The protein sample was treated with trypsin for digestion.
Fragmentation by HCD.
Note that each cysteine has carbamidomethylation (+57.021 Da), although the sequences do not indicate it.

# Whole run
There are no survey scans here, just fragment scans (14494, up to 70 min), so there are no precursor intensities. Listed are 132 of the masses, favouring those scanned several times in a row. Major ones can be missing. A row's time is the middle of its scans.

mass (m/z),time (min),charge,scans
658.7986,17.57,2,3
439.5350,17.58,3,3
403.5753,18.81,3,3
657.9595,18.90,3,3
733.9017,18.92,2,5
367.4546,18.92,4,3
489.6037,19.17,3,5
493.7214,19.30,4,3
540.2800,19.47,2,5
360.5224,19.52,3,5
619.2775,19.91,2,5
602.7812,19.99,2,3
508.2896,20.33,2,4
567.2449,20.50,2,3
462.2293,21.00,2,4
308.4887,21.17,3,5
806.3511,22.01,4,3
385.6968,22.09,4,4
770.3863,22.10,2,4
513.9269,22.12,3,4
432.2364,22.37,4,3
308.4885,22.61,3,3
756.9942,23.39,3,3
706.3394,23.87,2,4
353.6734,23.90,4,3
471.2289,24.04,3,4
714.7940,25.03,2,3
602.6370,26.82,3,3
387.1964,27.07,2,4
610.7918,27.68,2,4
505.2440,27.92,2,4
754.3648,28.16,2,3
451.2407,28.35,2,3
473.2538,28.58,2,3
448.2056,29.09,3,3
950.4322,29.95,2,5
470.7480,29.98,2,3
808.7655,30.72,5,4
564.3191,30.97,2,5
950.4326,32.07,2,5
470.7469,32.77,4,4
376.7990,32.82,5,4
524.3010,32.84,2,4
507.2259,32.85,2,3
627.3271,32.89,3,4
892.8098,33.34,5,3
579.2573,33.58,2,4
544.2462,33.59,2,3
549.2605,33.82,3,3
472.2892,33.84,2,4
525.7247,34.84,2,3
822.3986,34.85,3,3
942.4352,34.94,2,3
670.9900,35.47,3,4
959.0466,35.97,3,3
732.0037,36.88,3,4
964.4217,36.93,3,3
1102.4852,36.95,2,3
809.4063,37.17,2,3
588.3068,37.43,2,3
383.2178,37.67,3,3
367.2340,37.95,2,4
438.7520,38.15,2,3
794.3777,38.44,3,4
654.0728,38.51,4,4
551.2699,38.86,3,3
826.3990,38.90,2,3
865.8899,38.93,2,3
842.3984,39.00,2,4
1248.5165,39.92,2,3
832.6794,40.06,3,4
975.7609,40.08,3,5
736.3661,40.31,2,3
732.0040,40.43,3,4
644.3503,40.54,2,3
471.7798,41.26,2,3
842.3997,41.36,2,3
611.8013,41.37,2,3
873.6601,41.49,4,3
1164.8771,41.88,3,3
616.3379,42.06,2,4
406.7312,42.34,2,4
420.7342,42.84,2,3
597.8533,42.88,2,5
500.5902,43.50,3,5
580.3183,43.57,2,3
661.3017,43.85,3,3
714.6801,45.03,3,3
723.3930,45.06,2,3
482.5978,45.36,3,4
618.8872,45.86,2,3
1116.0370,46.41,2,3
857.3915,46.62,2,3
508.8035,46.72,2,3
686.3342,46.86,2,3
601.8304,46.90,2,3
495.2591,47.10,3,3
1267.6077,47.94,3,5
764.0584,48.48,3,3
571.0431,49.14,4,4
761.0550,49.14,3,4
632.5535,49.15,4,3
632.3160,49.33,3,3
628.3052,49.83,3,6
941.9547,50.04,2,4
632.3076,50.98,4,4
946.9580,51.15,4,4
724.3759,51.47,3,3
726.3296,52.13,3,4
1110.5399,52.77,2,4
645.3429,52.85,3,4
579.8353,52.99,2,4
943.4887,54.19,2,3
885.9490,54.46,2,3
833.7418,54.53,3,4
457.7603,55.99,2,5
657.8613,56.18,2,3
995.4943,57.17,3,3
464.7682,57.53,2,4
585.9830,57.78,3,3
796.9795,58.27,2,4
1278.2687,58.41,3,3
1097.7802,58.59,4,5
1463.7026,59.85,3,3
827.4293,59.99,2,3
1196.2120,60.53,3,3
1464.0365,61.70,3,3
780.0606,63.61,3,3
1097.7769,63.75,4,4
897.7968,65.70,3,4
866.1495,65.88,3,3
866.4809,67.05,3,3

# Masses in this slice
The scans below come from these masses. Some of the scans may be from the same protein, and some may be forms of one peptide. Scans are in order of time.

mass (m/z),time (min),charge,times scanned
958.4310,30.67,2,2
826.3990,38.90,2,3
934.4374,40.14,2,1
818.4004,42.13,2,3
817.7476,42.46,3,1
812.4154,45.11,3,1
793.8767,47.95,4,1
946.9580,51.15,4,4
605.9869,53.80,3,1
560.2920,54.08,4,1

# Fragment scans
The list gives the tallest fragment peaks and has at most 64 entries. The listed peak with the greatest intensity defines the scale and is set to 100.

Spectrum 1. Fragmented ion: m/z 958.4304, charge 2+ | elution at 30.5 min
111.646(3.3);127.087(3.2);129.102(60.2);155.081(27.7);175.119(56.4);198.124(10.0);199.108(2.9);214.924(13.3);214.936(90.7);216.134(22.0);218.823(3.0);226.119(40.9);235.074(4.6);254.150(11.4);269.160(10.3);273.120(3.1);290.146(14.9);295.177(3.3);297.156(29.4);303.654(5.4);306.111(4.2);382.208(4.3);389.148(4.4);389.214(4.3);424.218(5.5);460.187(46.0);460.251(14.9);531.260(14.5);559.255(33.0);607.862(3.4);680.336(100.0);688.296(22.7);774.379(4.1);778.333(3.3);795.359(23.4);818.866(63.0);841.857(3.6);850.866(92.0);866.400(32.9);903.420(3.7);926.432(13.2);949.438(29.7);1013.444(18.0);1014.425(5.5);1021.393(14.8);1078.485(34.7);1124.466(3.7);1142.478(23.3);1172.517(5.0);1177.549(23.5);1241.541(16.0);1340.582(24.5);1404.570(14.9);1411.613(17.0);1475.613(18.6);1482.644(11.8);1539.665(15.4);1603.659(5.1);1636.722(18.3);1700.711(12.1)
Putative peptide: SKPGAAM[Dioxidation]VEM[Oxidation]ADGYAVDR, 0.90
Source protein: Heterogeneous nuclear ribonucleoprotein L (HNRNPL, P14866, Homo sapiens)
Marked peaks: 175.119 y1, 290.146 y2, 389.214 y3, 460.251 y4, 680.336 y6, 795.359 y7, 866.400 y8, 1013.444 y9, 1142.478 y10, 1241.541 y11, 1404.570 y12, 1475.613 y13, 1603.659 y15, 1700.711 y16, 850.866 y16++, 216.134 b2, 774.379 b8, 903.420 b9, 273.120 y2-NH3, 778.333 y7-NH3, 949.438 y9-CH4SO, 1078.485 y10-CH4SO, 1124.466 y10-H2O, 1177.549 y11-CH4SO, 1340.582 y12-CH4SO, 1411.613 y13-CH4SO, 1482.644 y14-CH4SO, 1539.665 y15-CH4SO, 1636.722 y16-CH4SO, 818.866 y16-CH4SO++, 841.857 y16-H2O++, 198.124 b2-H2O, 199.108 b2-NH3, 295.177 b3-H2O, 424.218 b5-NH3, 1172.517 b12-CH4SO, 926.432 parent-CH4SO++, 127.087 int PG-CO, 155.081 int PG, 226.119 int PGA, 235.074 int AM[Dioxidation], 297.156 int PGAA, 306.111 int AAM[Dioxidation], 460.187 int PGAAM[Dioxidation], 559.255 int PGAAM[Dioxidation]V

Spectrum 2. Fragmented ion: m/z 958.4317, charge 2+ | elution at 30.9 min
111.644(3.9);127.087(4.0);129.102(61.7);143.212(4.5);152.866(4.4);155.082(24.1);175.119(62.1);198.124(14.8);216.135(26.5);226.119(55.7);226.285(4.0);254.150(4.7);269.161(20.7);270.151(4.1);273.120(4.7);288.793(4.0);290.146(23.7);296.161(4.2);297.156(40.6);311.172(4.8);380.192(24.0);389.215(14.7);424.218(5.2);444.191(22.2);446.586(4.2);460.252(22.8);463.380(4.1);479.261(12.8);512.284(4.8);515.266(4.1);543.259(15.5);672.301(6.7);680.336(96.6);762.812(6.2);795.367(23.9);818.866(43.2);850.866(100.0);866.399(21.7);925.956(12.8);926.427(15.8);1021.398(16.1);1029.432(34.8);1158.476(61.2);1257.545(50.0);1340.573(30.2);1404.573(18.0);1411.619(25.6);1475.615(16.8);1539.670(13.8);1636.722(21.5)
Same precursor as scan 1 and at about the same time. A modification may sit on another residue here, which would move the fragments between the two sites. Shared peaks include scan 1's y3, y4, y6, y7, y8, y12, y13 and y16++.
Putative peptide: SKPGAAM[Oxidation]VEM[Dioxidation]ADGYAVDR, 0.90
Source protein: Heterogeneous nuclear ribonucleoprotein L (HNRNPL, P14866, Homo sapiens)
Marked peaks: 175.119 y1, 290.146 y2, 389.215 y3, 460.252 y4, 680.336 y6, 795.367 y7, 866.399 y8, 1029.432 y9, 1158.476 y10, 1257.545 y11, 1404.573 y12, 1475.615 y13, 850.866 y16++, 216.135 b2, 512.284 b6, 273.120 y2-NH3, 1340.573 y12-CH4SO, 1411.619 y13-CH4SO, 1539.670 y15-CH4SO, 1636.722 y16-CH4SO, 818.866 y16-CH4SO++, 198.124 b2-H2O, 296.161 b3-NH3, 424.218 b5-NH3, 926.427 parent-CH4SO++, 127.087 int PG-CO, 155.082 int PG, 226.119 int PGA, 297.156 int PGAA, 444.191 int PGAAM[Oxidation], 543.259 int PGAAM[Oxidation]V

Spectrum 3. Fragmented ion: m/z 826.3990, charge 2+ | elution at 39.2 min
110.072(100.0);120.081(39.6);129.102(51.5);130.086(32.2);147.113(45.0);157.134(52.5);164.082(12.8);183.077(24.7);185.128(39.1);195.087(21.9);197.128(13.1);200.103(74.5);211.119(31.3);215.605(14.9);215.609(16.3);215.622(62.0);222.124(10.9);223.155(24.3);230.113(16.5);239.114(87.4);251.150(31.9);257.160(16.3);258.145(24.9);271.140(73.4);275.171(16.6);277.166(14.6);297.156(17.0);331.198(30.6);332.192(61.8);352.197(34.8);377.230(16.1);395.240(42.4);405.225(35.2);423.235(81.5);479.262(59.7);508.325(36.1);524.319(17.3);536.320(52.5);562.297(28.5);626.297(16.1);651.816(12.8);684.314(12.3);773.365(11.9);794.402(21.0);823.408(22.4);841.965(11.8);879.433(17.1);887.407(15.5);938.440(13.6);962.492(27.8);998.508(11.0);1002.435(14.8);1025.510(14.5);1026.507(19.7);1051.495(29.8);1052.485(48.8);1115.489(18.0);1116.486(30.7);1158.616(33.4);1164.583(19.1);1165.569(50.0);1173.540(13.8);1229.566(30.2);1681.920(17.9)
Putative peptide: AITHLNN[Deamidated]NFM[Oxidation]FGQK, 0.90 or AITHLNNN[Deamidated]FM[Oxidation]FGQK, 0.10
The fragments leave the site open.
Source protein: Heterogeneous nuclear ribonucleoprotein L (HNRNPL, P14866, Homo sapiens)
Marked peaks (best match): 147.113 y1, 275.171 y2, 332.192 y3, 479.262 y4, 626.297 y5, 773.365 y6, 887.407 y7, 1002.435 y8, 1116.486 y9, 1229.566 y10, 185.128 b2, 423.235 b4, 536.320 b5, 879.433 b8, 1026.507 b9, 1173.540 b10, 129.102 y1-H2O, 130.086 y1-NH3, 257.160 y2-H2O, 258.145 y2-NH3, 562.297 y5-CH4SO, 823.408 y7-CH4SO, 938.440 y8-CH4SO, 1052.485 y9-CH4SO, 1165.569 y10-CH4SO, 405.225 b4-H2O, 157.134 a2, 395.240 a4, 508.325 a5, 998.508 a9, 794.402 parent-CH4SO++, 211.119 int TH-CO, 223.155 int HL-CO, 239.114 int TH, 251.150 int HL, 352.197 int ITH, 110.072 imm. H, 120.081 imm. F

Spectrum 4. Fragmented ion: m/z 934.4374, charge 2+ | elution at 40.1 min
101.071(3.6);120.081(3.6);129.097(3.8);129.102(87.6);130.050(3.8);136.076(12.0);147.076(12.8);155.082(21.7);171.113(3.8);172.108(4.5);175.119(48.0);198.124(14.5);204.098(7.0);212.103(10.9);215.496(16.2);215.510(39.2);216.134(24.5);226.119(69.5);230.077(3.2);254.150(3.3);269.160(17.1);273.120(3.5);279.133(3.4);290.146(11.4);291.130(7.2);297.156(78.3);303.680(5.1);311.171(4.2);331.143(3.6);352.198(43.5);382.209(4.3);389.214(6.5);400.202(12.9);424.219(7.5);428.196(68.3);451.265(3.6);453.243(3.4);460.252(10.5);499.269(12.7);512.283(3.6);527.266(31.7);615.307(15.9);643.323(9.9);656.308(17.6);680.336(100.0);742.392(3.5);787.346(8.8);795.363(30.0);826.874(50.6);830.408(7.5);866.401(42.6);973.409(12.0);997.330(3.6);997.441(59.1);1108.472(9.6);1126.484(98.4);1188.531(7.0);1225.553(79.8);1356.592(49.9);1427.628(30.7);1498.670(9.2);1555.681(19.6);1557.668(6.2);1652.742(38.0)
Relative to scan 1, this peptide measures about 47.99 Da lighter. The peaks in common include that scan's b2, y1, y2, y3, y4, y6, y7 and y8. Moved by the same mass, divided by the ion's charge: that scan's y12 to 1356.592, y13 to 1427.628, y15 to 1555.681, y16 to 1652.742, y16++ to 826.874.
Putative peptide: SKPGAAMVEMADGYAVDR, 0.99
Source protein: Heterogeneous nuclear ribonucleoprotein L (HNRNPL, P14866, Homo sapiens)
Marked peaks: 175.119 y1, 290.146 y2, 389.214 y3, 460.252 y4, 680.336 y6, 795.363 y7, 866.401 y8, 997.441 y9, 1126.484 y10, 1225.553 y11, 1356.592 y12, 1427.628 y13, 1498.670 y14, 1555.681 y15, 1652.742 y16, 826.874 y16++, 216.134 b2, 512.283 b6, 643.323 b7, 742.392 b8, 1188.531 b12, 273.120 y2-NH3, 1108.472 y10-H2O, 198.124 b2-H2O, 352.198 b4-H2O, 424.219 b5-NH3, 155.082 int PG, 171.113 int AV, 226.119 int PGA, 297.156 int PGAA, 331.143 int GAAM, 428.196 int PGAAM, 527.266 int PGAAMV, 136.076 imm. Y

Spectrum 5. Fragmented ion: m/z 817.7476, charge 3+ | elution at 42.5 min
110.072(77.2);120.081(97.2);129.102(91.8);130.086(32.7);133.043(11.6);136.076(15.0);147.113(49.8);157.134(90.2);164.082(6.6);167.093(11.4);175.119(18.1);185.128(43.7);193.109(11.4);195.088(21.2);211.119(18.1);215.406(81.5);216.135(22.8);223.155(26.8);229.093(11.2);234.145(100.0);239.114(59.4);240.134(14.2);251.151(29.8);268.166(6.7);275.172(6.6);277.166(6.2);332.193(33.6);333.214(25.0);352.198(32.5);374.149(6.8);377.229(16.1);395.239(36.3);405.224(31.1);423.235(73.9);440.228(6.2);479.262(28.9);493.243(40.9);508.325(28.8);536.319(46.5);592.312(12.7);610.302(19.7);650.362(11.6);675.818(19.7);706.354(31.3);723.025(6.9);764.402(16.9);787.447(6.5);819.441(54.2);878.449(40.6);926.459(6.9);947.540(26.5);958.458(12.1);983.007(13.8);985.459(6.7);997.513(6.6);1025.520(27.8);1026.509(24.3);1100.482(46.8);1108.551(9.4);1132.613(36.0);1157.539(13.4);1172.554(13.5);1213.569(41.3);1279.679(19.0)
Compared with scan 3, the neutral mass is about 799.44 Da heavier. Recurring here: scan 3's b2, b4, b5 and y1.
Putative peptide: AITHLNNNFM[Oxidation]FGQKLNVCVSK, 0.99
Source protein: Heterogeneous nuclear ribonucleoprotein L (HNRNPL, P14866, Homo sapiens)
Marked peaks: 147.113 y1, 234.145 y2, 333.214 y3, 493.243 y4, 592.312 y5, 706.354 y6, 819.441 y7, 947.540 y8, 1132.613 y10, 1279.679 y11, 958.458 y16++, 185.128 b2, 423.235 b4, 536.319 b5, 650.362 b6, 764.402 b7, 878.449 b8, 1025.520 b9, 1172.554 b10, 129.102 y1-H2O, 130.086 y1-NH3, 216.135 y2-H2O, 926.459 y16-CH4SO++, 268.166 b3-H2O, 405.224 b4-H2O, 1108.551 b10-CH4SO, 157.134 a2, 395.239 a4, 508.325 a5, 211.119 int TH-CO, 223.155 int HL-CO, 229.093 int NN, 239.114 int TH, 251.151 int HL, 352.198 int ITH, 374.149 int NVC, 110.072 imm. H, 120.081 imm. F, 133.043 imm. C(cam)

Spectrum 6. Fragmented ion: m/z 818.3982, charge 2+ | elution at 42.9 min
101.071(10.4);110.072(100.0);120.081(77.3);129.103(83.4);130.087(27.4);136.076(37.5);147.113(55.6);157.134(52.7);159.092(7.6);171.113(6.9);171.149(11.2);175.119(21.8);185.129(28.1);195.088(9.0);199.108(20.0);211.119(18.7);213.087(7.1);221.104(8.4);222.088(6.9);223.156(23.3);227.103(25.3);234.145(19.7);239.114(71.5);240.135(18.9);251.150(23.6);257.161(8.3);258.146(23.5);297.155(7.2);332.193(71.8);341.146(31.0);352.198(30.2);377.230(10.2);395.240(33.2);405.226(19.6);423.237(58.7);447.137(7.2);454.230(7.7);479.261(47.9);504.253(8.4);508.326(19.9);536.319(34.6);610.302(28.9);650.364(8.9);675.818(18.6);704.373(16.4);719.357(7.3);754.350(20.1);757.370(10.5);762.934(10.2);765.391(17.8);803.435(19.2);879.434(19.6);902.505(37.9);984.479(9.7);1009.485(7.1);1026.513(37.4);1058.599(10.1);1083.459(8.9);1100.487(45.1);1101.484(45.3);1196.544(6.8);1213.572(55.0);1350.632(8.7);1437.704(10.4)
Against scan 3, this peptide measures about 16.00 Da lighter. Shared peaks include that scan's b2, b4, b5, b8, y1, y3 and y4. Shifted by that mass: that scan's y5 to 610.302, y6 to 757.370, y9 to 1100.487, y10 to 1213.572.
Putative peptide: AITHLNN[Deamidated]NFMFGQK, 0.90 or AITHLNNN[Deamidated]FMFGQK, 0.05
The fragments leave the site open.
Source protein: Heterogeneous nuclear ribonucleoprotein L (HNRNPL, P14866, Homo sapiens)
Marked peaks (best match): 147.113 y1, 332.193 y3, 479.261 y4, 610.302 y5, 757.370 y6, 1100.487 y9, 1213.572 y10, 1350.632 y11, 675.818 y11++, 185.129 b2, 423.237 b4, 536.319 b5, 650.364 b6, 765.391 b7, 879.434 b8, 129.103 y1-H2O, 130.087 y1-NH3, 257.161 y2-H2O, 258.146 y2-NH3, 1083.459 y9-NH3, 1196.544 y10-NH3, 405.226 b4-H2O, 1009.485 b9-NH3, 157.134 a2, 395.240 a4, 508.326 a5, 211.119 int TH-CO, 221.104 int TH-H2O, 223.156 int HL-CO, 239.114 int TH, 251.150 int HL, 352.198 int ITH, 101.071 imm. Q, 110.072 imm. H, 120.081 imm. F, 1101.484 y9 13C

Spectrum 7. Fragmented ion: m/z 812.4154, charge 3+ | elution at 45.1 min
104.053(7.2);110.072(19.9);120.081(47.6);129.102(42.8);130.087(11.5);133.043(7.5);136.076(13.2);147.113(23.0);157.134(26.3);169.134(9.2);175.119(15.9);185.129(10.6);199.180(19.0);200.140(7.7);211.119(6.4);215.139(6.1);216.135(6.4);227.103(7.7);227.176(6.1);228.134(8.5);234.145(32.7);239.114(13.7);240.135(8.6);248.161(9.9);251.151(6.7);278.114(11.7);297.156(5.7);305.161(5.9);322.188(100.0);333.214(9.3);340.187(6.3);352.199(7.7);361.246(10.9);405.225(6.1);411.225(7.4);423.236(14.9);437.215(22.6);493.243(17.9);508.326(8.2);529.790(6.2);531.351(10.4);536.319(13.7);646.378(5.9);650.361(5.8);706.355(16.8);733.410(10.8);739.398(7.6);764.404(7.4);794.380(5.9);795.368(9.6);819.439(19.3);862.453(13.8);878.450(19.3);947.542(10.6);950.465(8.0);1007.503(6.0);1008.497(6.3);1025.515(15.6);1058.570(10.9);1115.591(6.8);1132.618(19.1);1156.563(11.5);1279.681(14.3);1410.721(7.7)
Relative to scan 5, the neutral mass is about 16.00 Da lighter. Recurring here: that scan's y2, y3, y4, y6, y7, y8, y10 and y11. Moved by the same mass, divided by the ion's charge: scan 5's b10 to 1156.563, y16++ to 950.465.
Putative peptide: AITHLNNNFMFGQKLNVCVSK, 0.99
Source protein: Heterogeneous nuclear ribonucleoprotein L (HNRNPL, P14866, Homo sapiens)
Marked peaks: 147.113 y1, 234.145 y2, 333.214 y3, 493.243 y4, 706.355 y6, 819.439 y7, 947.542 y8, 1132.618 y10, 1279.681 y11, 1410.721 y12, 950.465 y16++, 185.129 b2, 423.236 b4, 536.319 b5, 650.361 b6, 764.404 b7, 878.450 b8, 1025.515 b9, 1156.563 b10, 129.102 y1-H2O, 130.087 y1-NH3, 216.135 y2-H2O, 1058.570 y9-NH3, 529.790 y9-NH3++, 1115.591 y10-NH3, 405.225 b4-H2O, 1007.503 b9-H2O, 1008.497 b9-NH3, 157.134 a2, 508.326 a5, 200.140 int LN-CO, 211.119 int TH-CO, 215.139 int IT, 228.134 int LN, 239.114 int TH, 251.151 int HL, 352.199 int ITH, 104.053 imm. M, 110.072 imm. H, 120.081 imm. F, 133.043 imm. C(cam)

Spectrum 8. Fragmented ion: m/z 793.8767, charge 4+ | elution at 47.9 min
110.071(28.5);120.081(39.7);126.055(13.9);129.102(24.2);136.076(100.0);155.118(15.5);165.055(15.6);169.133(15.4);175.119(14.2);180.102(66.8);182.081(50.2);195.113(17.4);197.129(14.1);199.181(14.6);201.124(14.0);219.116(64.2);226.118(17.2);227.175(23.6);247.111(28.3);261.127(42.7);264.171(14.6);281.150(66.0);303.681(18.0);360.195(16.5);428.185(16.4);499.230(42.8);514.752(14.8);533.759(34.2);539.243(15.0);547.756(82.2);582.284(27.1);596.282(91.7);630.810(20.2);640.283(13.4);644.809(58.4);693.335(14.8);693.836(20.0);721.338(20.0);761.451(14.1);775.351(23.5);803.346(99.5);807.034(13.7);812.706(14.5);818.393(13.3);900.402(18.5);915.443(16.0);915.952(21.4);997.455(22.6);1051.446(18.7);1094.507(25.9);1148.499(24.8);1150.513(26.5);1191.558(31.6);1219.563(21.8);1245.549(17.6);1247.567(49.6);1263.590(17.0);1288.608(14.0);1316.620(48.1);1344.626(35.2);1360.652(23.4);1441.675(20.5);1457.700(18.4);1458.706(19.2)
Putative peptide: YGPQYGHPPPPPPPPEYGPHADSPVLM[Oxidation]VY, 0.90
Source protein: Heterogeneous nuclear ribonucleoprotein L (HNRNPL, P14866, Homo sapiens)
Marked peaks: 182.081 y1, 281.150 y2, 428.185 y3, 803.346 b7, 900.402 b8, 997.455 b9, 499.230 b9++, 1094.507 b10, 547.756 b10++, 1191.558 b11, 596.282 b11++, 1288.608 b12, 644.809 b12++, 693.335 b13++, 812.706 b23+++, 1316.620 b25++, 539.243 b10-NH3++, 775.351 a7, 169.133 int PV-CO, 195.113 int PP, 197.129 int PV, 219.116 int M[Oxidation]V-CO, 226.118 int PQ, 247.111 int M[Oxidation]V, 261.127 int LM[Oxidation], 360.195 int VLM[Oxidation], 110.071 imm. H, 136.076 imm. Y, 693.836 b13++ 13C

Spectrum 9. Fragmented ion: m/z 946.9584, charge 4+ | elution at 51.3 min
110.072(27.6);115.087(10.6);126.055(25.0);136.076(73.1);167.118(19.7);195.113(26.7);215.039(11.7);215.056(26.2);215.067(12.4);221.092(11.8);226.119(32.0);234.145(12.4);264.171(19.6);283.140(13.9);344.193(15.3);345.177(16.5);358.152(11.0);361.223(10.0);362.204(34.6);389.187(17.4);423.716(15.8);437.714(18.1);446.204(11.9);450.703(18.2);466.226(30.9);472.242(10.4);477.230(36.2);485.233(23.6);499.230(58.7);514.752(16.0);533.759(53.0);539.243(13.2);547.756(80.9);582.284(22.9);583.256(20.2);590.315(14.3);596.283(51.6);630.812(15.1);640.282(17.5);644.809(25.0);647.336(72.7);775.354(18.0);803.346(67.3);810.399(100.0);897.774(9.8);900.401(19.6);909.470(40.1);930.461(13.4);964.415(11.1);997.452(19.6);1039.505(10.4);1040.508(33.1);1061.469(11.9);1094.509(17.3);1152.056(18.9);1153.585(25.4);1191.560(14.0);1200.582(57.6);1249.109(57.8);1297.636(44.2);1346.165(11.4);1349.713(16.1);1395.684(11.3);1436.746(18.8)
Relative to scan 8, the neutral mass is about 612.33 Da heavier. Recurring here: that scan's b8, b9, b9++, b10, b10++, b11, b11++ and b12++. Shifted by that mass: scan 8's y3 to 1040.508 (y9 here).
Putative peptide: YGPQYGHPPPPPPPPEYGPHADSPVLMVYGLDQSK, 0.99
Source protein: Heterogeneous nuclear ribonucleoprotein L (HNRNPL, P14866, Homo sapiens)
Marked peaks: 234.145 y2, 362.204 y3, 477.230 y4, 590.315 y5, 647.336 y6, 810.399 y7, 909.470 y8, 1040.508 y9, 1153.585 y10, 1349.713 y12, 1436.746 y13, 1152.056 y21++, 1200.582 y22++, 1249.109 y23++, 1297.636 y24++, 1346.165 y25++, 897.774 y25+++, 221.092 b2, 446.204 b4, 803.346 b7, 900.401 b8, 450.703 b8++, 997.452 b9, 499.230 b9++, 1094.509 b10, 547.756 b10++, 1191.560 b11, 596.283 b11++, 644.809 b12++, 344.193 y3-H2O, 345.177 y3-NH3, 539.243 b10-NH3++, 775.354 a7, 167.118 int PP-CO, 195.113 int PP, 226.119 int PQ, 283.140 int GPQ, 358.152 int YGH, 110.072 imm. H, 136.076 imm. Y

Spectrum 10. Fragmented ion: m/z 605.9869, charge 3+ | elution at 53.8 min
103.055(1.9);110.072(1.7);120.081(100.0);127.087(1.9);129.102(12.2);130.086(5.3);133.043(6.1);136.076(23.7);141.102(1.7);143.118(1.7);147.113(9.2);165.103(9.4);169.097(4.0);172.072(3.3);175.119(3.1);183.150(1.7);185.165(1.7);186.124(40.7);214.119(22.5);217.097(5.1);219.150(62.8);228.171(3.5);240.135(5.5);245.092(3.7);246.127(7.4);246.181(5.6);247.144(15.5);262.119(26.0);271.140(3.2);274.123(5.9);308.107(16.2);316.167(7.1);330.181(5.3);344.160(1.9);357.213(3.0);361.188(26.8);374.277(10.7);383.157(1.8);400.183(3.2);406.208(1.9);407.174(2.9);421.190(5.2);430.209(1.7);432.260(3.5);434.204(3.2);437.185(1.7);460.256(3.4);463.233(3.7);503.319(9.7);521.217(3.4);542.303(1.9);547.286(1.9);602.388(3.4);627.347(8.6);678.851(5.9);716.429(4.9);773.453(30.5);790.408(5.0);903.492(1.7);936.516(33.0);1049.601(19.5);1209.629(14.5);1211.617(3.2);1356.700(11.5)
Putative peptide: VFNVFCLYGNVEKVK, 0.99
Source protein: Heterogeneous nuclear ribonucleoprotein L (HNRNPL, P14866, Homo sapiens)
Marked peaks: 147.113 y1, 246.181 y2, 374.277 y3, 503.319 y4, 602.388 y5, 716.429 y6, 773.453 y7, 936.516 y8, 1049.601 y9, 1209.629 y10, 1356.700 y11, 678.851 y11++, 247.144 b2, 361.188 b3, 460.256 b4, 129.102 y1-H2O, 130.086 y1-NH3, 228.171 y2-H2O, 344.160 b3-NH3, 219.150 a2, 432.260 a4, 172.072 int GN, 186.124 int NV-CO, 214.119 int NV, 246.127 int CL-CO, 262.119 int FN, 271.140 int GNV, 274.123 int CL, 308.107 int FC, 357.213 int VEK, 400.183 int GNVE, 407.174 int VFC, 421.190 int FCL, 434.204 int YGNV, 437.185 int CLY, 521.217 int NVFC, 120.081 imm. F, 133.043 imm. C(cam), 136.076 imm. Y

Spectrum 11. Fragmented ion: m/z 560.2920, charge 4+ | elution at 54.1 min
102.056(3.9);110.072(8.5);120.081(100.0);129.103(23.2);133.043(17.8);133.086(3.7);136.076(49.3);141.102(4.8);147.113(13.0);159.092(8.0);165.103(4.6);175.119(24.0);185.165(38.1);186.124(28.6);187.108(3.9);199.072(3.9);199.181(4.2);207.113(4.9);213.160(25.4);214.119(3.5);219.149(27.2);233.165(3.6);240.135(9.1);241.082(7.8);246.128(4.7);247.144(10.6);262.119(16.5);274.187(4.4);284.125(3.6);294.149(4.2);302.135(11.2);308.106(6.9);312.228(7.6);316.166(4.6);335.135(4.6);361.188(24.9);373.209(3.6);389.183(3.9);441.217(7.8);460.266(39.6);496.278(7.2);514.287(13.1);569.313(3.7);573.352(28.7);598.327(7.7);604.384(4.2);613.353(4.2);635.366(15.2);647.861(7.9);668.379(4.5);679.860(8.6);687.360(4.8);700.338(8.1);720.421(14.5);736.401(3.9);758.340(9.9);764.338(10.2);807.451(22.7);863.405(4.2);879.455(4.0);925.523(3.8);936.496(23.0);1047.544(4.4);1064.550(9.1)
Against scan 10, the neutral mass is about 422.20 Da heavier. Shared peaks include scan 10's b2, b3 and y1. Moved by the same mass: that scan's y2 to 668.379 (y5 here), y4 to 925.523 (y7 here).
Putative peptide: VFNVFCLYGNVEKVKFM[Oxidation]K, 0.99
Source protein: Heterogeneous nuclear ribonucleoprotein L (HNRNPL, P14866, Homo sapiens)
Marked peaks: 147.113 y1, 294.149 y2, 441.217 y3, 569.313 y4, 668.379 y5, 925.523 y7, 598.327 y10++, 679.860 y11++, 736.401 y12++, 247.144 b2, 361.188 b3, 129.103 y1-H2O, 604.384 y5-CH4SO, 647.861 y11-CH4SO++, 863.405 b7-NH3, 219.149 a2, 335.135 int YGN, 102.056 imm. E, 120.081 imm. F, 133.043 imm. C(cam), 136.076 imm. Y

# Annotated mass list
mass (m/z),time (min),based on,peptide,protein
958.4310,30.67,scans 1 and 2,SKPGAAM[Dioxidation]VEM[Oxidation]ADGYAVDR,HNRNPL
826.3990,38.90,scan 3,AITHLNN[Deamidated]NFM[Oxidation]FGQK (site uncertain),HNRNPL
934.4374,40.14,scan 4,SKPGAAMVEMADGYAVDR,HNRNPL
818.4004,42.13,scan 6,AITHLNN[Deamidated]NFMFGQK (site uncertain),HNRNPL
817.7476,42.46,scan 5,AITHLNNNFM[Oxidation]FGQKLNVCVSK,HNRNPL
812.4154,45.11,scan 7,AITHLNNNFMFGQKLNVCVSK,HNRNPL
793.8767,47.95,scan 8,YGPQYGHPPPPPPPPEYGPHADSPVLM[Oxidation]VY,HNRNPL
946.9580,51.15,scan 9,YGPQYGHPPPPPPPPEYGPHADSPVLMVYGLDQSK,HNRNPL
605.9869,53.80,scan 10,VFNVFCLYGNVEKVK,HNRNPL
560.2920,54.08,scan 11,VFNVFCLYGNVEKVKFM[Oxidation]K,HNRNPL

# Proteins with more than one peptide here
- Scans 1, 2, 3, 4, 5, 6, 7, 8, 9, 10 and 11: 7 peptides of Heterogeneous nuclear ribonucleoprotein L (HNRNPL, P14866, Homo sapiens). These scans cover residues 359-393 and 399-455 of its 589 residues.